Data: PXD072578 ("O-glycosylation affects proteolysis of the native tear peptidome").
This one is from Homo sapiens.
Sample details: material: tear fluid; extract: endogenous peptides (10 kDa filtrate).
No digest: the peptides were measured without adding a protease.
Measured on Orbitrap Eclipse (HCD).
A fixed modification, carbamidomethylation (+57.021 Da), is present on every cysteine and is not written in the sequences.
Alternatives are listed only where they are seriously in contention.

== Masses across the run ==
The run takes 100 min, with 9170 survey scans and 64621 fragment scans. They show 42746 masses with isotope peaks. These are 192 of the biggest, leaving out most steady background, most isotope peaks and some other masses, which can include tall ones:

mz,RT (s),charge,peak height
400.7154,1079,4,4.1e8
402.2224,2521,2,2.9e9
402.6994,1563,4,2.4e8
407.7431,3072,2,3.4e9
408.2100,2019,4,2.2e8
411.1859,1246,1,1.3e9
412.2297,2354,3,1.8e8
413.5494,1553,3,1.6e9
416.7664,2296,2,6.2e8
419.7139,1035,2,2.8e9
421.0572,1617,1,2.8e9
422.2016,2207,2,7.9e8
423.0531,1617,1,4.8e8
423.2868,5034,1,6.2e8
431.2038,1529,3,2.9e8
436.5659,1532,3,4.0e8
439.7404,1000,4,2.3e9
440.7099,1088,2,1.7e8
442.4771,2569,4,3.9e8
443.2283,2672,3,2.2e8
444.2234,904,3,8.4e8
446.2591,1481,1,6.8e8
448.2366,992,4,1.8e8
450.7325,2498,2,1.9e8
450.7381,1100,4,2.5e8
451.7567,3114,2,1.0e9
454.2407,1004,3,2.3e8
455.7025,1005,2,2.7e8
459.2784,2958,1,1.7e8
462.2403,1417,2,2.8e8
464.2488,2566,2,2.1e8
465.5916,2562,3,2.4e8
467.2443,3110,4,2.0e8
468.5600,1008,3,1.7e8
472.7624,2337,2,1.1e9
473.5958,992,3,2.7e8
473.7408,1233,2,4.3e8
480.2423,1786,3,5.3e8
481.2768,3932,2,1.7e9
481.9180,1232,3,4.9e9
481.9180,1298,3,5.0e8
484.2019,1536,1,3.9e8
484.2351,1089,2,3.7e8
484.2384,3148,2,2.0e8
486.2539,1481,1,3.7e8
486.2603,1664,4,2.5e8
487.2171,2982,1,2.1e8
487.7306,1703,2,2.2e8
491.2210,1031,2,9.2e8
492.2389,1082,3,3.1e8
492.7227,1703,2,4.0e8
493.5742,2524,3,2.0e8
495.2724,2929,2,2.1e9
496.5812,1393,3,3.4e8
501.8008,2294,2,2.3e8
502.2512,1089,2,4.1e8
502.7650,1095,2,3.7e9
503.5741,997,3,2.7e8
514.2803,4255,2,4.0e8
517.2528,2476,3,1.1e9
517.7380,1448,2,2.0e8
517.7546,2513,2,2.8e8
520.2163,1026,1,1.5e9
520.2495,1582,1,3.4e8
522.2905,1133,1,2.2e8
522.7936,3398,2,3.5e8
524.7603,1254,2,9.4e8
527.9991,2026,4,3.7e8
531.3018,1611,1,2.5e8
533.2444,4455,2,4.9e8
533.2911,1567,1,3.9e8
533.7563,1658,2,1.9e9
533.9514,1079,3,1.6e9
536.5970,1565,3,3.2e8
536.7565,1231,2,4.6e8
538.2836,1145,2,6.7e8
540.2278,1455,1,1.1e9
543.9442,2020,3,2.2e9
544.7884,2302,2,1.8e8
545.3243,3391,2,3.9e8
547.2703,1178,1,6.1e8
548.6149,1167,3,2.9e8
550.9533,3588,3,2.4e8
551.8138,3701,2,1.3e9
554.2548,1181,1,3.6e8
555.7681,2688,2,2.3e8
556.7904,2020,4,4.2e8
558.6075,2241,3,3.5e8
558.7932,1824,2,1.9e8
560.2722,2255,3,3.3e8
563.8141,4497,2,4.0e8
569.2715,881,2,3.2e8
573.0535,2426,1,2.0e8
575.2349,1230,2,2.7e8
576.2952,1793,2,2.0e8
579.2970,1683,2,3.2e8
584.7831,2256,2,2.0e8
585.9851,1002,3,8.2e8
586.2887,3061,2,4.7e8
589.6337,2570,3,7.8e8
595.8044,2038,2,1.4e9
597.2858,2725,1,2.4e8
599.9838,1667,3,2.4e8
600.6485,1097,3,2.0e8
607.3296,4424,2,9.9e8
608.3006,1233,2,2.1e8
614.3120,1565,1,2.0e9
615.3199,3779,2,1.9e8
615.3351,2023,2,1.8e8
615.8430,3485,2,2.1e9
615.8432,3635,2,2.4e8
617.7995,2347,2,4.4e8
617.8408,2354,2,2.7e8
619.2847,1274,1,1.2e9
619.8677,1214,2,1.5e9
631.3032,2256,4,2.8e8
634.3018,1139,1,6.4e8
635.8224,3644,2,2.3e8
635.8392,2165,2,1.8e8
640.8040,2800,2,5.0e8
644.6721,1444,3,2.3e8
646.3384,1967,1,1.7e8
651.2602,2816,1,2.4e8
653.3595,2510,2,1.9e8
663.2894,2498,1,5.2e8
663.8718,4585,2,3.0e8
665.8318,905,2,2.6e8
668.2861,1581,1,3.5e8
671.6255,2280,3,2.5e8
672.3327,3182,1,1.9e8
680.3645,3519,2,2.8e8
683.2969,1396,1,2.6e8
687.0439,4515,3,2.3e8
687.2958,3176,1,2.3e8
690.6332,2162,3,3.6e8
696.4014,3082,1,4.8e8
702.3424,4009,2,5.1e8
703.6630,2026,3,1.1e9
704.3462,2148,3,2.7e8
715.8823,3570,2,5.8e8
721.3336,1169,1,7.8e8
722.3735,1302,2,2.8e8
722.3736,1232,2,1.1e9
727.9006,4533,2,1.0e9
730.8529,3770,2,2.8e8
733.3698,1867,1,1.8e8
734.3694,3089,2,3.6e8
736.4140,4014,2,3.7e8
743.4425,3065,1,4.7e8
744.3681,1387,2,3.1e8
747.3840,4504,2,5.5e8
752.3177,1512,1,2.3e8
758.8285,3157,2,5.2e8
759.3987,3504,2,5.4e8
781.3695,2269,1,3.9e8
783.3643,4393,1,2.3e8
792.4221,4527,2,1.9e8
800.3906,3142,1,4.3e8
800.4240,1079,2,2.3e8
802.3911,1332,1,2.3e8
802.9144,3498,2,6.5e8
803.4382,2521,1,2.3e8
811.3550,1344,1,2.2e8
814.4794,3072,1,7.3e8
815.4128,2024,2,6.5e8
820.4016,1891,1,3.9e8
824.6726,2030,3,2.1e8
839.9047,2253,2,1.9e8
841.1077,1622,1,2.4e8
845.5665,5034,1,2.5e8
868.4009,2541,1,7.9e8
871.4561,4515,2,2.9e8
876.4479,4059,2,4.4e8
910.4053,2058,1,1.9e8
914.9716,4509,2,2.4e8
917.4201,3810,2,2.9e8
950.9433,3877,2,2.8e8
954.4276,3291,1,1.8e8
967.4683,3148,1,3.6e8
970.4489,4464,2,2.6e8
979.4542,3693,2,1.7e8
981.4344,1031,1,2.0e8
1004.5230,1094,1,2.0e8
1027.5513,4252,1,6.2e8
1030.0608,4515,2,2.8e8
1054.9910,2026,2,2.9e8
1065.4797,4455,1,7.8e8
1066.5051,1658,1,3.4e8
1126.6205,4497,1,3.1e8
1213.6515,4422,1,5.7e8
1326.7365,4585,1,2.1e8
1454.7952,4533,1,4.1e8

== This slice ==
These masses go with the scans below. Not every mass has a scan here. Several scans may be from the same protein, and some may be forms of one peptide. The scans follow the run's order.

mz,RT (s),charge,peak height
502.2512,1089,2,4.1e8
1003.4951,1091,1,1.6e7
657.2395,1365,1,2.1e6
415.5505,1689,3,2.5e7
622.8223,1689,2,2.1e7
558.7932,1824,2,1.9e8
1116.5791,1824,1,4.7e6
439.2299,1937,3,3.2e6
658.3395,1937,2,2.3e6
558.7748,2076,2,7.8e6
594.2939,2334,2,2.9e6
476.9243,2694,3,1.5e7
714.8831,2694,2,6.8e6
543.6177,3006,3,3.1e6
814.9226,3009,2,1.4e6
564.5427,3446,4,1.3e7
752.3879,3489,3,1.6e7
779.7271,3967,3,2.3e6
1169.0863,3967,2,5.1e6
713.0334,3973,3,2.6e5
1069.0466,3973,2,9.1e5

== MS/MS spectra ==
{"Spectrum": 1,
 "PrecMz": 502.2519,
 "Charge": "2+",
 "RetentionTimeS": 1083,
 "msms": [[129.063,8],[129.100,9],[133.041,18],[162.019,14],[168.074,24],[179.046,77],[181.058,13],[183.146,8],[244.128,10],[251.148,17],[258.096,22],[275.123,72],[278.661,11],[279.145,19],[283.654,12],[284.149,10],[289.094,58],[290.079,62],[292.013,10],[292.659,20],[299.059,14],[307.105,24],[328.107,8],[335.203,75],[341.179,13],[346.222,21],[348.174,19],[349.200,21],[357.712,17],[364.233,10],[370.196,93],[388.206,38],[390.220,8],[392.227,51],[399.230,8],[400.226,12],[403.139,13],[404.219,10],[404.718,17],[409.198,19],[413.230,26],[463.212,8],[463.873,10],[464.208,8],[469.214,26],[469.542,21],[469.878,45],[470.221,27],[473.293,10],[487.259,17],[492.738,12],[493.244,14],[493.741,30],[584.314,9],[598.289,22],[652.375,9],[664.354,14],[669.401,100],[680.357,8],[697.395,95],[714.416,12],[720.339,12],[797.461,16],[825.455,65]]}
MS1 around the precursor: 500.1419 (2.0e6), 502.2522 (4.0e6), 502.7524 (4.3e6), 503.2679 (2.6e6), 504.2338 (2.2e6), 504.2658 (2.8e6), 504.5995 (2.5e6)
Hits:
1. KRDSPIQC (confidence 0.98)
Protein: Lactotransferrin (LTF, P02788)
Assignments: immonium C(cam) (133.041); y1 (179.046); b5-H2O 2+ (283.654); b5-NH3 2+ (284.149); y2-H2O (289.094); y2-NH3 (290.079); b5 2+ (292.659); y2 (307.105); b6 2+ (349.200); b3 (400.226); b7-NH3 2+ (404.718); b7 2+ (413.230); b4 (487.259); parent-H2O 2+ (493.244); parent-NH3 2+ (493.741); b5 (584.314); a6 (669.401); b6 (697.395); a7 (797.461); b7 (825.455)

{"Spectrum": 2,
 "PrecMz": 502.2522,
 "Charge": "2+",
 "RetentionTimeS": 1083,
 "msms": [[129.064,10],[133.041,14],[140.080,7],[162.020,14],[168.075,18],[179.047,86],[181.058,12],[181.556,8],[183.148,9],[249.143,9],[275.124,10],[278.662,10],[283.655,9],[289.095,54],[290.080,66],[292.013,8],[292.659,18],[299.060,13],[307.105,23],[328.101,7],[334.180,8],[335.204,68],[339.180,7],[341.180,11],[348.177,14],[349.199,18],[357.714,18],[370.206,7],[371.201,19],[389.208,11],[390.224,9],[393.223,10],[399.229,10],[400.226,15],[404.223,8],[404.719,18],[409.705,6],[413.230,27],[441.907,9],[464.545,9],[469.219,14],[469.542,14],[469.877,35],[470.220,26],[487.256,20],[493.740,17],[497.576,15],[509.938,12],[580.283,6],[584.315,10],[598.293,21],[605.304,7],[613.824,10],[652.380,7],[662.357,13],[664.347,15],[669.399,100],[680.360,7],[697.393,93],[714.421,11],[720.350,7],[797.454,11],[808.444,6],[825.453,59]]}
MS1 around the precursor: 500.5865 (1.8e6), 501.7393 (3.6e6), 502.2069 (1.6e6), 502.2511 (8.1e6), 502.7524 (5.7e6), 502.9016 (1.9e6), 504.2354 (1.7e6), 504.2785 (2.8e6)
The same precursor as scan 1 and at about the same time. Shared peaks include scan 1's b5, b5 2+, b6, b6 2+, b7, b7 2+, y1 and y2.
Hits:
1. KRDSPIQC (confidence 0.99)
Protein: Lactotransferrin (LTF, P02788)
Assignments: immonium C(cam) (133.041); y1 (179.047); b5-H2O 2+ (283.655); y2-H2O (289.095); y2-NH3 (290.080); b5 2+ (292.659); y2 (307.105); b6 2+ (349.199); b3 (400.226); b7-H2O 2+ (404.223); b7-NH3 2+ (404.719); b7 2+ (413.230); b4 (487.256); parent-NH3 2+ (493.740); b5 (584.315); a6 (669.399); b6-NH3 (680.360); b6 (697.393); a7 (797.454); b7 (825.453)

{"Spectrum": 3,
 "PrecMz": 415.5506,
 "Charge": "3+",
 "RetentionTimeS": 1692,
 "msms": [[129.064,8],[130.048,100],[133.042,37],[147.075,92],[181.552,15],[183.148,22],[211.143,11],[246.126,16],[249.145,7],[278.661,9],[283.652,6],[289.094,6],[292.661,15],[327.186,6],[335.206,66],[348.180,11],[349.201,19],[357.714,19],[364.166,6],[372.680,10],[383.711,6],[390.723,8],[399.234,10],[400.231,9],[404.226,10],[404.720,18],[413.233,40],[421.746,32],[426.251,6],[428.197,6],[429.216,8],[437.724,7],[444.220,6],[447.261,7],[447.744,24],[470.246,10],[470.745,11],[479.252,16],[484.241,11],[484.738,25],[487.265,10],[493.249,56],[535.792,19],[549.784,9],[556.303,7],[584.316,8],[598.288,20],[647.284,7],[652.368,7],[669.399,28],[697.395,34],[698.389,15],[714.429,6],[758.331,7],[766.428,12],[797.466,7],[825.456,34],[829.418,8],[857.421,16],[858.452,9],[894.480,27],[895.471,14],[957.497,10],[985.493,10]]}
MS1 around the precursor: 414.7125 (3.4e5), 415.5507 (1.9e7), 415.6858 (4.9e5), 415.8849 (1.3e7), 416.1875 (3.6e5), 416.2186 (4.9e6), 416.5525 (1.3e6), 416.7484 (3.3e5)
Against scan 2, this peptide measures about 241.14 Da heavier. The peaks in common include that scan's b3, b4, b5, b5 2+, b6, b6 2+, b7 and b7 2+.
Hits:
1. KRDSPIQCIQ (confidence 0.99)
Protein: Lactotransferrin (LTF, P02788)
Assignments: y1-H2O (129.064); y1-NH3 (130.048); immonium C(cam) (133.042); y1 (147.075); internal-PI-CO (183.148); internal-PI (211.143); b5-H2O 2+ (283.652); internal-QC (289.094); b5 2+ (292.661); b6 2+ (349.201); b3 (400.231); b7-H2O 2+ (404.226); b7-NH3 2+ (404.720); b7 2+ (413.233); b8-H2O 2+ (484.241); b8-NH3 2+ (484.738); b4 (487.265); b8 2+ (493.249); b9 2+ (549.784); b5 (584.316); a6 (669.399); b6 (697.395); a7 (797.466); b7 (825.456); a8 (957.497); b8 (985.493)

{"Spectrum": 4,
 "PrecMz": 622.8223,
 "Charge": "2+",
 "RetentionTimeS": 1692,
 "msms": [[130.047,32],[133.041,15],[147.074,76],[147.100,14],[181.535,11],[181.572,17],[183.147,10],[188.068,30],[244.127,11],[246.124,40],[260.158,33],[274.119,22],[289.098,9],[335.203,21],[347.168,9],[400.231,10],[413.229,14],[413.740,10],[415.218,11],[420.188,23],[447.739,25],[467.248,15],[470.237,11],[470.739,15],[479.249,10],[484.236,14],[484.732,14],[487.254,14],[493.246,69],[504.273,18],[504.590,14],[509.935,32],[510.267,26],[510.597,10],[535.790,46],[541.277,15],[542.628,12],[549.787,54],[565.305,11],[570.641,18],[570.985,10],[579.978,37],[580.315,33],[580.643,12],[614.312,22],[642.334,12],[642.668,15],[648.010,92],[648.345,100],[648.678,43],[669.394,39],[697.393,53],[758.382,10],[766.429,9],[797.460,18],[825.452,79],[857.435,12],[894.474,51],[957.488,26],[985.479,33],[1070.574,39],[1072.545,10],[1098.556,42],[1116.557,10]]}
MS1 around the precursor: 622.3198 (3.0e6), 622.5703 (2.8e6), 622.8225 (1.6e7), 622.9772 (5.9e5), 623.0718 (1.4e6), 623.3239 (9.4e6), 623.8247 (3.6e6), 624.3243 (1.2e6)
Same neutral mass as scan 3, at another charge and at about the same time. Recurring here: that scan's b4, b6, b7, b7 2+, b8, b8 2+, b9 2+ and y1.
Hits:
1. KRDSPIQCIQ (confidence 0.99)
Protein: Lactotransferrin (LTF, P02788)
Assignments: y1-NH3 (130.047); immonium C(cam) (133.041); y1 (147.074); y2 (260.158); b3 (400.231); b7 2+ (413.229); y3 (420.188); b4-NH3 (470.237); b8-H2O 2+ (484.236); b8-NH3 2+ (484.732); b4 (487.254); b8 2+ (493.246); b9-NH3 2+ (541.277); b9 2+ (549.787); parent-NH3 2+ (614.312); a6 (669.394); b6 (697.393); y6 (758.382); a7 (797.460); b7 (825.452); a8 (957.488); b8 (985.479); a9 (1070.574); b9 (1098.556); y9 (1116.557)

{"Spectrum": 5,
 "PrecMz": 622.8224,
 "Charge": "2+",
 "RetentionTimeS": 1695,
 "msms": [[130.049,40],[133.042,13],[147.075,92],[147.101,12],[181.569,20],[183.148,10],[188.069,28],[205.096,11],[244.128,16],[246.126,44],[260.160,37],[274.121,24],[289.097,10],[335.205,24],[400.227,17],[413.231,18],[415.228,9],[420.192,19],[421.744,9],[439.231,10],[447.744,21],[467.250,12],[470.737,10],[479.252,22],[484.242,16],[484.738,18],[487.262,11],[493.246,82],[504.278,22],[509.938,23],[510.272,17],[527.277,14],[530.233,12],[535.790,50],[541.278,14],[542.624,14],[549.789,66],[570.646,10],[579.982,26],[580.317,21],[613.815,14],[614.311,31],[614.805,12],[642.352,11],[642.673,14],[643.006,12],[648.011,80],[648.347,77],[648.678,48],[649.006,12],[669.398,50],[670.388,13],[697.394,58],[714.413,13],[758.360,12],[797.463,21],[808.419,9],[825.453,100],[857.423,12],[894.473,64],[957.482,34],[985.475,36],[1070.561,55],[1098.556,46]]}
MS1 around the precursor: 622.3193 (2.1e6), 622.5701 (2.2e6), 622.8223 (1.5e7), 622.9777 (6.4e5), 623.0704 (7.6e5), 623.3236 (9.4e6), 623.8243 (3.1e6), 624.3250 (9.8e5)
The same precursor as scan 4 and at about the same time. Shared peaks include that scan's b7 2+, b8, b8 2+, b9, b9 2+, y1, y2 and y3.
Hits:
1. KRDSPIQCIQ (confidence 0.99)
Protein: Lactotransferrin (LTF, P02788)
Assignments: y1-NH3 (130.049); immonium C(cam) (133.042); y1 (147.075); internal-CI-CO (246.126); y2 (260.160); internal-CI (274.121); internal-QC (289.097); b3 (400.227); b7 2+ (413.231); y3 (420.192); b8-H2O 2+ (484.242); b8-NH3 2+ (484.738); b4 (487.262); b8 2+ (493.246); y4-H2O (530.233); b9-NH3 2+ (541.278); b9 2+ (549.789); parent-H2O 2+ (613.815); parent-NH3 2+ (614.311); a6 (669.398); b6 (697.394); a7 (797.463); b7-NH3 (808.419); b7 (825.453); a8 (957.482); b8 (985.475); b9 (1098.556)

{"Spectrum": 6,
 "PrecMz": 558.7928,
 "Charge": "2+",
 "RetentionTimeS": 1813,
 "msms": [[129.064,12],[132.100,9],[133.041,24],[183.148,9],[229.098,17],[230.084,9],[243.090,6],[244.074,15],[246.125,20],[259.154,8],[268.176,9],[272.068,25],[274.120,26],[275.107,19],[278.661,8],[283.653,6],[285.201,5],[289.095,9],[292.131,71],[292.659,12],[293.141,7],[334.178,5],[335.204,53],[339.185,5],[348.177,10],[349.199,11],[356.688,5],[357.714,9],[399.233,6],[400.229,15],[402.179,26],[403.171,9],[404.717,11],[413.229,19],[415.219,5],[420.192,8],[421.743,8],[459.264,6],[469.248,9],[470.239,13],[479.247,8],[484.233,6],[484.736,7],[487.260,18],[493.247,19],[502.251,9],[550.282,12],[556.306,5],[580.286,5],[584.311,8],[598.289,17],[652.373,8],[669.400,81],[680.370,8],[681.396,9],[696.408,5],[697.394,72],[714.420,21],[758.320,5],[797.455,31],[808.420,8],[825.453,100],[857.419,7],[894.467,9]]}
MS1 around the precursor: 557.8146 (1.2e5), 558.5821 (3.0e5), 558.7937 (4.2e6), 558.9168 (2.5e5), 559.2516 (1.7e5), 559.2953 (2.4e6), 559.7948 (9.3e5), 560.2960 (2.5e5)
Compared with scan 2, the neutral mass is about 113.08 Da heavier. The peaks in common include that scan's b3, b4, b5, b5 2+, b6, b6 2+, b7 and b7 2+. Moved by the same mass: that scan's y1 to 292.131 (y2 here), y2 to 420.192 (y3 here).
Hits:
1. KRDSPIQCI (confidence 0.99)
Protein: Lactotransferrin (LTF, P02788)
Assignments: y1 (132.100); immonium C(cam) (133.041); b2-NH3 (268.176); y2-H2O (274.120); b5-H2O 2+ (283.653); b2 (285.201); internal-QC (289.095); y2 (292.131); b5 2+ (292.659); b6 2+ (349.199); b3 (400.229); y3-H2O (402.179); b7-NH3 2+ (404.717); b7 2+ (413.229); y3 (420.192); a4 (459.264); b4-H2O (469.248); b8-NH3 2+ (484.736); b4 (487.260); b8 2+ (493.247); parent-NH3 2+ (550.282); b5 (584.311); a6 (669.400); b6-NH3 (680.370); b6 (697.394); a7 (797.455); b7-NH3 (808.420); b7 (825.453)

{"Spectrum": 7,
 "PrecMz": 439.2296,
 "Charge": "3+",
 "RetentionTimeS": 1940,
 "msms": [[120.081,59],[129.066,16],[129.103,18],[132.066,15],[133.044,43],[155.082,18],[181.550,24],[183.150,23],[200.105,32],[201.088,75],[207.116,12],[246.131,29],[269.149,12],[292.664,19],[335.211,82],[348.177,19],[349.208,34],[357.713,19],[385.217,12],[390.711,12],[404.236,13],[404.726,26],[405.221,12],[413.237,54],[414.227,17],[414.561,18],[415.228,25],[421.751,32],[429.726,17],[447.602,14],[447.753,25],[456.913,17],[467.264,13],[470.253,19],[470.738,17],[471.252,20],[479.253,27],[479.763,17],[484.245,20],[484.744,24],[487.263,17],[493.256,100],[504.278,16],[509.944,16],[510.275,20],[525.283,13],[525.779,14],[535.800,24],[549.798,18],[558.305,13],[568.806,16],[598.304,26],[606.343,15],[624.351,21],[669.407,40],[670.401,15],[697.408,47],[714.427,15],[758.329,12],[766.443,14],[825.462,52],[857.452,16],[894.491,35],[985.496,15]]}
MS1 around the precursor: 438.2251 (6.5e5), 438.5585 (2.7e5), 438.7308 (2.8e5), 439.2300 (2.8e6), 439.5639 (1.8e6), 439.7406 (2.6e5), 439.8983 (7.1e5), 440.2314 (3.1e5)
Relative to scan 5, the neutral mass is about 71.04 Da heavier. Shared peaks include that scan's b4, b6, b7, b7 2+, b8, b8 2+ and b9 2+.
Hits:
1. KRDSPIQCIQA (confidence 0.99)
Protein: Lactotransferrin (LTF, P02788)
Assignments: immonium C(cam) (133.044); y2-H2O (200.105); y2-NH3 (201.088); b5 2+ (292.664); b6 2+ (349.208); b7-H2O 2+ (404.236); b7-NH3 2+ (404.726); b7 2+ (413.237); b8-H2O 2+ (484.245); b8-NH3 2+ (484.744); b4 (487.263); b8 2+ (493.256); b9 2+ (549.798); a6 (669.407); b6 (697.408); b7 (825.462); b8 (985.496)

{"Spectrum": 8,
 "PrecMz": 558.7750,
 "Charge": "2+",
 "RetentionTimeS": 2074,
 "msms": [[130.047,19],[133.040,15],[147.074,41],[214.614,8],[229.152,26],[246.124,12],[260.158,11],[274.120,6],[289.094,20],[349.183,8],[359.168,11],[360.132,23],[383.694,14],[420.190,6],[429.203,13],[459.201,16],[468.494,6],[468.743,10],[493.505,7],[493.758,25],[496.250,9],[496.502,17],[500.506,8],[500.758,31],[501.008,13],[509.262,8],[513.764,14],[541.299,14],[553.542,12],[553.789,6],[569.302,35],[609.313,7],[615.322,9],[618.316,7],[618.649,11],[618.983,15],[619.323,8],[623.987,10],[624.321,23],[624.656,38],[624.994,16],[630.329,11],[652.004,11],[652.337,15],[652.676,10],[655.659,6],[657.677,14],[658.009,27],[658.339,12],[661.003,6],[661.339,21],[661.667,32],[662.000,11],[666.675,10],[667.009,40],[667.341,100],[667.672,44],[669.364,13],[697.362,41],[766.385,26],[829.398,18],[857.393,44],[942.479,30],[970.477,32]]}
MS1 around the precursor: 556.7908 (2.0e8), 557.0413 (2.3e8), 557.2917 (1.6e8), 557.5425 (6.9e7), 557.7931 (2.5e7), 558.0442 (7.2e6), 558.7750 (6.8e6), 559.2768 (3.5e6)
Relative to scan 3, this peptide measures about 128.09 Da lighter. The peaks in common include that scan's y1. Shifted by that mass, divided by the ion's charge: that scan's b4 to 359.168 (b3 here), b6 to 569.302 (b5 here), b7 to 697.362 (b6 here), b7 2+ to 349.183 (b6 2+ here), b8 to 857.393 (b7 here).
Hits:
1. RDSPIQCIQ (confidence 0.99)
Protein: Lactotransferrin (LTF, P02788)
Assignments: y1 (147.074); y2 (260.158); b6 2+ (349.183); b3 (359.168); y3 (420.190); b7 2+ (429.203); b5 (569.302); y5 (661.339); a6 (669.364); b6 (697.362); a7 (829.398); b7 (857.393); a8 (942.479); b8 (970.477)

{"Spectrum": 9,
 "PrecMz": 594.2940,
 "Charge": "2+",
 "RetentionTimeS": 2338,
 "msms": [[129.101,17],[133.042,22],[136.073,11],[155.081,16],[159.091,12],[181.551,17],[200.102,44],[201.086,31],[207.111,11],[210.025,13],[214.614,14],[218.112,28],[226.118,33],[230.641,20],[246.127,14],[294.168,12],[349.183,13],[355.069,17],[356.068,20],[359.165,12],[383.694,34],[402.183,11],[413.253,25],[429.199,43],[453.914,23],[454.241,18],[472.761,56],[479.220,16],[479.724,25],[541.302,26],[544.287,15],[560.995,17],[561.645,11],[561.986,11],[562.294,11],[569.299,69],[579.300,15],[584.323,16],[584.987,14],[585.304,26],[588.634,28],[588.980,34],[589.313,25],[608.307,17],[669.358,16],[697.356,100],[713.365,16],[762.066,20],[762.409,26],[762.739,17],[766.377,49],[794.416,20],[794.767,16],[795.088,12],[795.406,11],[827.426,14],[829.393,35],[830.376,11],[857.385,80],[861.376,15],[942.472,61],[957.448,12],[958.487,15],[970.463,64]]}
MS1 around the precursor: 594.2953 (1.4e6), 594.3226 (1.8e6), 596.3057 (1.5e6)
Compared with scan 8, this peptide measures about 71.04 Da heavier. Shared peaks include scan 8's b3, b5, b6, b6 2+, b7, b7 2+ and b8. Moved by the same mass: that scan's y1 to 218.112 (y2 here).
Hits:
1. RDSPIQCIQA (confidence 0.98)
Protein: Lactotransferrin (LTF, P02788)
Assignments: immonium C(cam) (133.042); y2-H2O (200.102); y2-NH3 (201.086); y2 (218.112); b6 2+ (349.183); b3 (359.165); b7 2+ (429.199); a5 (541.302); b5 (569.299); b6 (697.356); a7 (829.393); b7 (857.385); a8 (942.472); b8 (970.463)

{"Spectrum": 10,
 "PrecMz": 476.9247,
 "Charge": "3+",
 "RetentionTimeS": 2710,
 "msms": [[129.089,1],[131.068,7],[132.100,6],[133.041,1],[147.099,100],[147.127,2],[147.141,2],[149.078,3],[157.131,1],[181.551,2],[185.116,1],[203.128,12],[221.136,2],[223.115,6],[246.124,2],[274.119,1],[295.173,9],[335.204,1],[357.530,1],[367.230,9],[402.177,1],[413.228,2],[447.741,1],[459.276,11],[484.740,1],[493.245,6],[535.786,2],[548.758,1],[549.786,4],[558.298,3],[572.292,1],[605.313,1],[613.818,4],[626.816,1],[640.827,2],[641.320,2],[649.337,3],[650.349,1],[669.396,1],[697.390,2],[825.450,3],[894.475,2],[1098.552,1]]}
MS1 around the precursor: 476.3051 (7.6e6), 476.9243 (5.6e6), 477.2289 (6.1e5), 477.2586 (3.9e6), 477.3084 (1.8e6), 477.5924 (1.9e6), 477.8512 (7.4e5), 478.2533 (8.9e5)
Relative to scan 7, this peptide measures about 113.09 Da heavier. The peaks in common include that scan's b7, b7 2+, b8 2+ and b9 2+.
Hits:
1. KRDSPIQCIQAI (confidence 0.99)
Protein: Lactotransferrin (LTF, P02788)
Assignments: y1 (132.100); immonium C(cam) (133.041); b7 2+ (413.228); b8-NH3 2+ (484.740); b8 2+ (493.245); b9 2+ (549.786); b10-NH3 2+ (605.313); b10 2+ (613.818); b11-NH3 2+ (640.827); b11 2+ (649.337); a6 (669.396); b6 (697.390); b7 (825.450); b9 (1098.552)

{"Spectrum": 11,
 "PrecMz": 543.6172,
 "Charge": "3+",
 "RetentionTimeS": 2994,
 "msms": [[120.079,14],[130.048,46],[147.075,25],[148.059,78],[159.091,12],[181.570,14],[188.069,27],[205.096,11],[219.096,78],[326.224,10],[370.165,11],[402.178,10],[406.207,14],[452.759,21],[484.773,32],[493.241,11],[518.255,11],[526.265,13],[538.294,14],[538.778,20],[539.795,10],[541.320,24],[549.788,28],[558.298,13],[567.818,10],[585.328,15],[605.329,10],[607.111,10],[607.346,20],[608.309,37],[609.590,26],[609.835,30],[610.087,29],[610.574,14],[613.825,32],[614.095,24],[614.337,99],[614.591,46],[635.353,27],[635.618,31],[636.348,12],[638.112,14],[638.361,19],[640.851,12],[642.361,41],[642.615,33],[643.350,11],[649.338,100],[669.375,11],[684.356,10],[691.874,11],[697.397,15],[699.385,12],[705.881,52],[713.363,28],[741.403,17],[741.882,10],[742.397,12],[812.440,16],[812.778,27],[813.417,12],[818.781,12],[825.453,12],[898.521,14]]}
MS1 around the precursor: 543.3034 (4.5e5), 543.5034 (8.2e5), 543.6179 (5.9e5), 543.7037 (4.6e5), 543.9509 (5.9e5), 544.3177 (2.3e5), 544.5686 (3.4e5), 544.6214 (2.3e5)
Compared with scan 10, the neutral mass is about 200.08 Da heavier. Recurring here: that scan's b6, b7, b8 2+, b9 2+, b10 2+ and b11 2+.
Hits:
1. KRDSPIQCIQAIAE (confidence 0.99)
Protein: Lactotransferrin (LTF, P02788)
Assignments: y1-H2O (130.048); y1 (148.059); y2 (219.096); internal-IQC (402.178); b8 2+ (493.241); b9 2+ (549.788); b10 2+ (613.825); b11 2+ (649.338); b6 (697.397); b12 2+ (705.881); b13 2+ (741.403); y13-H2O 2+ (741.882); b7 (825.453)

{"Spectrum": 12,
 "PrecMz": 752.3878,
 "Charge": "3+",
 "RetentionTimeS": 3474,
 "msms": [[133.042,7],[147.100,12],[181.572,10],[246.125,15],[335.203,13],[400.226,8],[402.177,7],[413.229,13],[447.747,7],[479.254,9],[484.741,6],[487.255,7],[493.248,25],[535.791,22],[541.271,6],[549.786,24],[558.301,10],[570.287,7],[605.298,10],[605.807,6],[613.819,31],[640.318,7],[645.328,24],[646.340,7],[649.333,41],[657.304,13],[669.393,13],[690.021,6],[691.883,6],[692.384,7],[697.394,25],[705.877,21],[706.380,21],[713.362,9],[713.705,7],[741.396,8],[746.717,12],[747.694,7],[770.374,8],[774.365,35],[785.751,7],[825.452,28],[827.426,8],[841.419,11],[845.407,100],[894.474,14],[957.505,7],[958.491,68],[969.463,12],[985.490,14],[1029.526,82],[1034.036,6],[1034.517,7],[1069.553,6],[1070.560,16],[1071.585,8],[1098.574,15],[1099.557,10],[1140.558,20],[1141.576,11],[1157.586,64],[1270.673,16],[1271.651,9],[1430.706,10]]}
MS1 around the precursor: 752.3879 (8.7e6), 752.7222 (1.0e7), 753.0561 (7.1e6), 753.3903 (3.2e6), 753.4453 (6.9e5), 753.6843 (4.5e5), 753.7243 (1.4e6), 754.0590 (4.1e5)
Relative to scan 11, this peptide measures about 626.31 Da heavier. The peaks in common include that scan's b6, b7, b8 2+, b9 2+, b10 2+, b11 2+, b12 2+ and b13 2+. Shifted by that mass: scan 11's y1 to 774.365 (y7 here), y2 to 845.407 (y8 here).
Hits:
1. KRDSPIQCIQAIAENRADAV (confidence 0.99)
Protein: Lactotransferrin (LTF, P02788)
Assignments: immonium C(cam) (133.042); b3 (400.226); internal-IQC (402.177); b7 2+ (413.229); b8-NH3 2+ (484.741); b4 (487.255); b8 2+ (493.248); b9-NH3 2+ (541.271); b9 2+ (549.786); y11-H2O 2+ (570.287); b10-NH3 2+ (605.298); b10 2+ (613.819); y6 (645.328); b11 2+ (649.333); b6 (697.394); b12 2+ (705.877); b12 2+ isotope (706.380); b13 2+ (741.396); parent-NH3 3+ (746.717); y7 (774.365); b7 (825.452); y15-H2O 2+ (827.426); y8 (845.407); y9 (958.491); b8 (985.490); y10 (1029.526); b18 2+ (1034.036); b19 2+ (1069.553); b9 (1098.574); y11-NH3 (1140.558); y11 (1157.586); y12 (1270.673); y13 (1430.706)

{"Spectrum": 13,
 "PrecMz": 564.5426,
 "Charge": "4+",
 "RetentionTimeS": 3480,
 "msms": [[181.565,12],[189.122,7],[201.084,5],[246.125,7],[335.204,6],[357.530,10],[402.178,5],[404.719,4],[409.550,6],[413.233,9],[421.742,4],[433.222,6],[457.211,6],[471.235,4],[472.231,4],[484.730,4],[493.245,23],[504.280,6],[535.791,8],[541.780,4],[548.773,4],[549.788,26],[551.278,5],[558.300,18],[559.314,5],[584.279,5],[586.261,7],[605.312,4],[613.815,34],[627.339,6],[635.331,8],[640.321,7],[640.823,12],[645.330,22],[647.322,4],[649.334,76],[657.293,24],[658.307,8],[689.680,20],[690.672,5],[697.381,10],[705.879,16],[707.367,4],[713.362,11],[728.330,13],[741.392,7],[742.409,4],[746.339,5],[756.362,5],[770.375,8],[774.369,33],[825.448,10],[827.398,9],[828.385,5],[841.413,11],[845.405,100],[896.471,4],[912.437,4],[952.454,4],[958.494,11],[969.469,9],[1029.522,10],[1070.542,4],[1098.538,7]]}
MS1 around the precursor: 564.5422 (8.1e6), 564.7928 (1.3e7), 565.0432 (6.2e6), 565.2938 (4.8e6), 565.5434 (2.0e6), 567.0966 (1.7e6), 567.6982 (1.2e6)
The same neutral mass as scan 12, at another charge and at about the same time. Recurring here: that scan's b11 2+, b12 2+, b13 2+, y6, y7, y8, y9 and y10.
Hits:
1. KRDSPIQCIQAIAENRADAV (confidence 0.99)
Protein: Lactotransferrin (LTF, P02788)
Assignments: y2 (189.122); internal-IQC (402.178); b7-NH3 2+ (404.719); b10 3+ (409.550); b7 2+ (413.233); b11 3+ (433.222); internal-NRAD (457.211); y9-NH3 2+ (471.235); b8-NH3 2+ (484.730); b8 2+ (493.245); b9 2+ (549.788); b10-NH3 2+ (605.312); b10 2+ (613.815); b11-H2O 2+ (640.321); b11-NH3 2+ (640.823); y6 (645.330); b11 2+ (649.334); b18 3+ (689.680); b12 2+ (705.879); b19 3+ (713.362); b13 2+ (741.392); y7-H2O (756.362); y7 (774.369); b7 (825.448); y8-H2O (827.398); y8-NH3 (828.385); y8 (845.405); y9 (958.494); y10 (1029.522)

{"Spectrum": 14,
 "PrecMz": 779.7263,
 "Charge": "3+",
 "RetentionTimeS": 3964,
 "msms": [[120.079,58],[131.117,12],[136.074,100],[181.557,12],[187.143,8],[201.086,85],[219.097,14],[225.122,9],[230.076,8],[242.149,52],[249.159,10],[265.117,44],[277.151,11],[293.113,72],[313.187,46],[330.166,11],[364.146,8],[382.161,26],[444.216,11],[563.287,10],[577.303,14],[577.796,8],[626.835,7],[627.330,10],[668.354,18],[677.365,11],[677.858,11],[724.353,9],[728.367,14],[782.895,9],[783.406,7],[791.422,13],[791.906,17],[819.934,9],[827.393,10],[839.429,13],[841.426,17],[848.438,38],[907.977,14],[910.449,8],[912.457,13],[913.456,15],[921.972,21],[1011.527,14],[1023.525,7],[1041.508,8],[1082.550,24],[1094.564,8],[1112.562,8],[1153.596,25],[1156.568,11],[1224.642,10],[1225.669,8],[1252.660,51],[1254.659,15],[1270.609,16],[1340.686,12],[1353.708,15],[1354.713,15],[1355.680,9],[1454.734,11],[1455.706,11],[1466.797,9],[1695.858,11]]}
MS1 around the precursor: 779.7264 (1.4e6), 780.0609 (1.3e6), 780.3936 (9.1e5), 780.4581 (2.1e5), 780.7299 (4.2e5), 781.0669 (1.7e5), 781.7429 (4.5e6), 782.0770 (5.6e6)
Hits:
1. IQAIAENRADAVTLDGGFIYEA (confidence 0.99)
Protein: Lactotransferrin (LTF, P02788)
Assignments: immonium F (120.079); immonium Y (136.074); y2-H2O (201.086); y2 (219.097); b2-NH3 (225.122); internal-DGG (230.076); b2 (242.149); internal-YE-CO (265.117); internal-YE (293.113); b3 (313.187); internal-TLD (330.166); y3-H2O (364.146); y3 (382.161); b11 2+ (577.303); b12 2+ (626.835); b13-H2O 2+ (668.354); b13 2+ (677.365); b15-NH3 2+ (782.895); b15 2+ (791.422); b16 2+ (819.934); b17-H2O 2+ (839.429); b17 2+ (848.438); b18-NH3 2+ (913.456); b18 2+ (921.972); b10 (1082.550); y21 2+ (1112.562); b11 (1153.596); b12 (1252.660); b13 (1353.708); b13 isotope (1354.713); b14 (1466.797); b17 (1695.858)

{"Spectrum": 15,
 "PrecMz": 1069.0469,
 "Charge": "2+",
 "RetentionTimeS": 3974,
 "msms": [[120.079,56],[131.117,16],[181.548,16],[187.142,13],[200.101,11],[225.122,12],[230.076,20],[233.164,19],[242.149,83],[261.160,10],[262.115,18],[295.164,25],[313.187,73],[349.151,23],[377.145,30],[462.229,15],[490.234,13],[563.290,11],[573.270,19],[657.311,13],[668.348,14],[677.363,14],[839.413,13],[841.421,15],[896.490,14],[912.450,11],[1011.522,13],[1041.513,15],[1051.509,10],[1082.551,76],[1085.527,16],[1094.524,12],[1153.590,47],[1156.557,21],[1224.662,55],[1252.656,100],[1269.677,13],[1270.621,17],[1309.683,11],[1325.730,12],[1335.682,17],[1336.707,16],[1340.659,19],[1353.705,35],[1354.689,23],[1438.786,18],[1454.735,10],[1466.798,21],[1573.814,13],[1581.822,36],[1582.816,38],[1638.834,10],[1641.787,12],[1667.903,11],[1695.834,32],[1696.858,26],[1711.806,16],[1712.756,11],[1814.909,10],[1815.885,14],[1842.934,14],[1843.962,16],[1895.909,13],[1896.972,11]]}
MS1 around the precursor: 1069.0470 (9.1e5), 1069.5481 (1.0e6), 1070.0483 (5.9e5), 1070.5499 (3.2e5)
Compared with scan 14, the neutral mass is about 200.08 Da lighter. Shared peaks include scan 14's b3, b10, b11, b12, b13, b13 2+, b14 and b17.
Hits:
1. IQAIAENRADAVTLDGGFIY (confidence 0.99)
Protein: Lactotransferrin (LTF, P02788)
Assignments: immonium F (120.079); internal-QA (200.101); b2-NH3 (225.122); internal-DGG (230.076); internal-FI-CO (233.164); b2 (242.149); internal-FI (261.160); internal-GGF (262.115); y2 (295.164); b3 (313.187); internal-DGGF (377.145); b13-H2O 2+ (668.348); b13 2+ (677.363); b17-H2O 2+ (839.413); b8 (896.490); b10 (1082.551); b11 (1153.590); a12 (1224.662); b12 (1252.656); b13-H2O (1335.682); b13 (1353.705); a14 (1438.786); b14 (1466.798); b15 (1581.822); b15 isotope (1582.816); b16 (1638.834); b17 (1695.834); y16 (1711.806); b18 (1842.934); y18 (1895.909)

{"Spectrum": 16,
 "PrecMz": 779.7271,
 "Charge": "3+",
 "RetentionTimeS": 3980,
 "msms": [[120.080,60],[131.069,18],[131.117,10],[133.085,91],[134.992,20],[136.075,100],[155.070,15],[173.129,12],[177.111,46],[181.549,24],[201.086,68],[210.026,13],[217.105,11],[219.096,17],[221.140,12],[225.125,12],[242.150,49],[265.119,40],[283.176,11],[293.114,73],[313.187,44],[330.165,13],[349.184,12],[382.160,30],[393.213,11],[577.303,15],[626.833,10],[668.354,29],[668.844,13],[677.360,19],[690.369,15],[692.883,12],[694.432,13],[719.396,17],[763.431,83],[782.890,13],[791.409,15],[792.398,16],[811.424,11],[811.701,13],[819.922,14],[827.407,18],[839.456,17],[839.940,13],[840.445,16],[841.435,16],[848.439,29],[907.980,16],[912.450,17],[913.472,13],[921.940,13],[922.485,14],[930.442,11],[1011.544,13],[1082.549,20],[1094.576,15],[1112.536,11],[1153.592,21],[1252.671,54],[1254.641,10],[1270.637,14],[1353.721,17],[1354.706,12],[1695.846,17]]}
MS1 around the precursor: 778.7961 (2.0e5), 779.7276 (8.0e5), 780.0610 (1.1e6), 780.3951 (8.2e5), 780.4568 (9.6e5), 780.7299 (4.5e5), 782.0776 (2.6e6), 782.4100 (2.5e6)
The same precursor as scan 14 and at about the same time. The peaks in common include scan 14's b13, b13 2+, b15 2+, b16 2+, b17, b17 2+, y2 and y3.
Hits:
1. IQAIAENRADAVTLDGGFIYEA (confidence 0.99)
Protein: Lactotransferrin (LTF, P02788)
Assignments: immonium F (120.080); immonium Y (136.075); y2-H2O (201.086); y2 (219.096); b2-NH3 (225.125); b2 (242.150); internal-YE-CO (265.119); internal-YE (293.114); b3 (313.187); internal-TLD (330.165); y3 (382.160); b11 2+ (577.303); b12 2+ (626.833); b13-H2O 2+ (668.354); b13-NH3 2+ (668.844); b13 2+ (677.360); b15-NH3 2+ (782.890); b15 2+ (791.409); b16-NH3 2+ (811.424); b16 2+ (819.922); b17 2+ (848.439); b18-NH3 2+ (913.472); b10 (1082.549); y21 2+ (1112.536); b11 (1153.592); b12 (1252.671); b13 (1353.721); b17 (1695.846)

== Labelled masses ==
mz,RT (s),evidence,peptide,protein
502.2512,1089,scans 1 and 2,KRDSPIQC,LTF
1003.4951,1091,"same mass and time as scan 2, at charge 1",KRDSPIQC,LTF
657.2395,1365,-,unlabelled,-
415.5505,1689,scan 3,KRDSPIQCIQ,LTF
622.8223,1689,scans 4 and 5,KRDSPIQCIQ,LTF
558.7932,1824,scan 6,KRDSPIQCI,LTF
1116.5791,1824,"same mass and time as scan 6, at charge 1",KRDSPIQCI,LTF
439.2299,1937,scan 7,KRDSPIQCIQA,LTF
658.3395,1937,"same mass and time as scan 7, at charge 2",KRDSPIQCIQA,LTF
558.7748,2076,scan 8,RDSPIQCIQ,LTF
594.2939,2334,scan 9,RDSPIQCIQA,LTF
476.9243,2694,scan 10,KRDSPIQCIQAI,LTF
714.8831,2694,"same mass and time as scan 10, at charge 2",KRDSPIQCIQAI,LTF
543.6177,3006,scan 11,KRDSPIQCIQAIAE,LTF
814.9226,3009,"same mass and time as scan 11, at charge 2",KRDSPIQCIQAIAE,LTF
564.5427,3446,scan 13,KRDSPIQCIQAIAENRADAV,LTF
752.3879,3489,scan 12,KRDSPIQCIQAIAENRADAV,LTF
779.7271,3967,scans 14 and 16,IQAIAENRADAVTLDGGFIYEA,LTF
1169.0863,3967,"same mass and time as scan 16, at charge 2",IQAIAENRADAVTLDGGFIYEA,LTF
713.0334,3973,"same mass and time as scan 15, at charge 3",IQAIAENRADAVTLDGGFIY,LTF
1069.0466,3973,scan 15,IQAIAENRADAVTLDGGFIY,LTF

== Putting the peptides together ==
- Scans 1, 2, 3, 4, 5, 6, 7, 8, 9, 10, 11, 12, 13, 14, 15 and 16: 11 peptides of Lactotransferrin (LTF, P02788). These scans cover residues 57-86 of its 710 residues.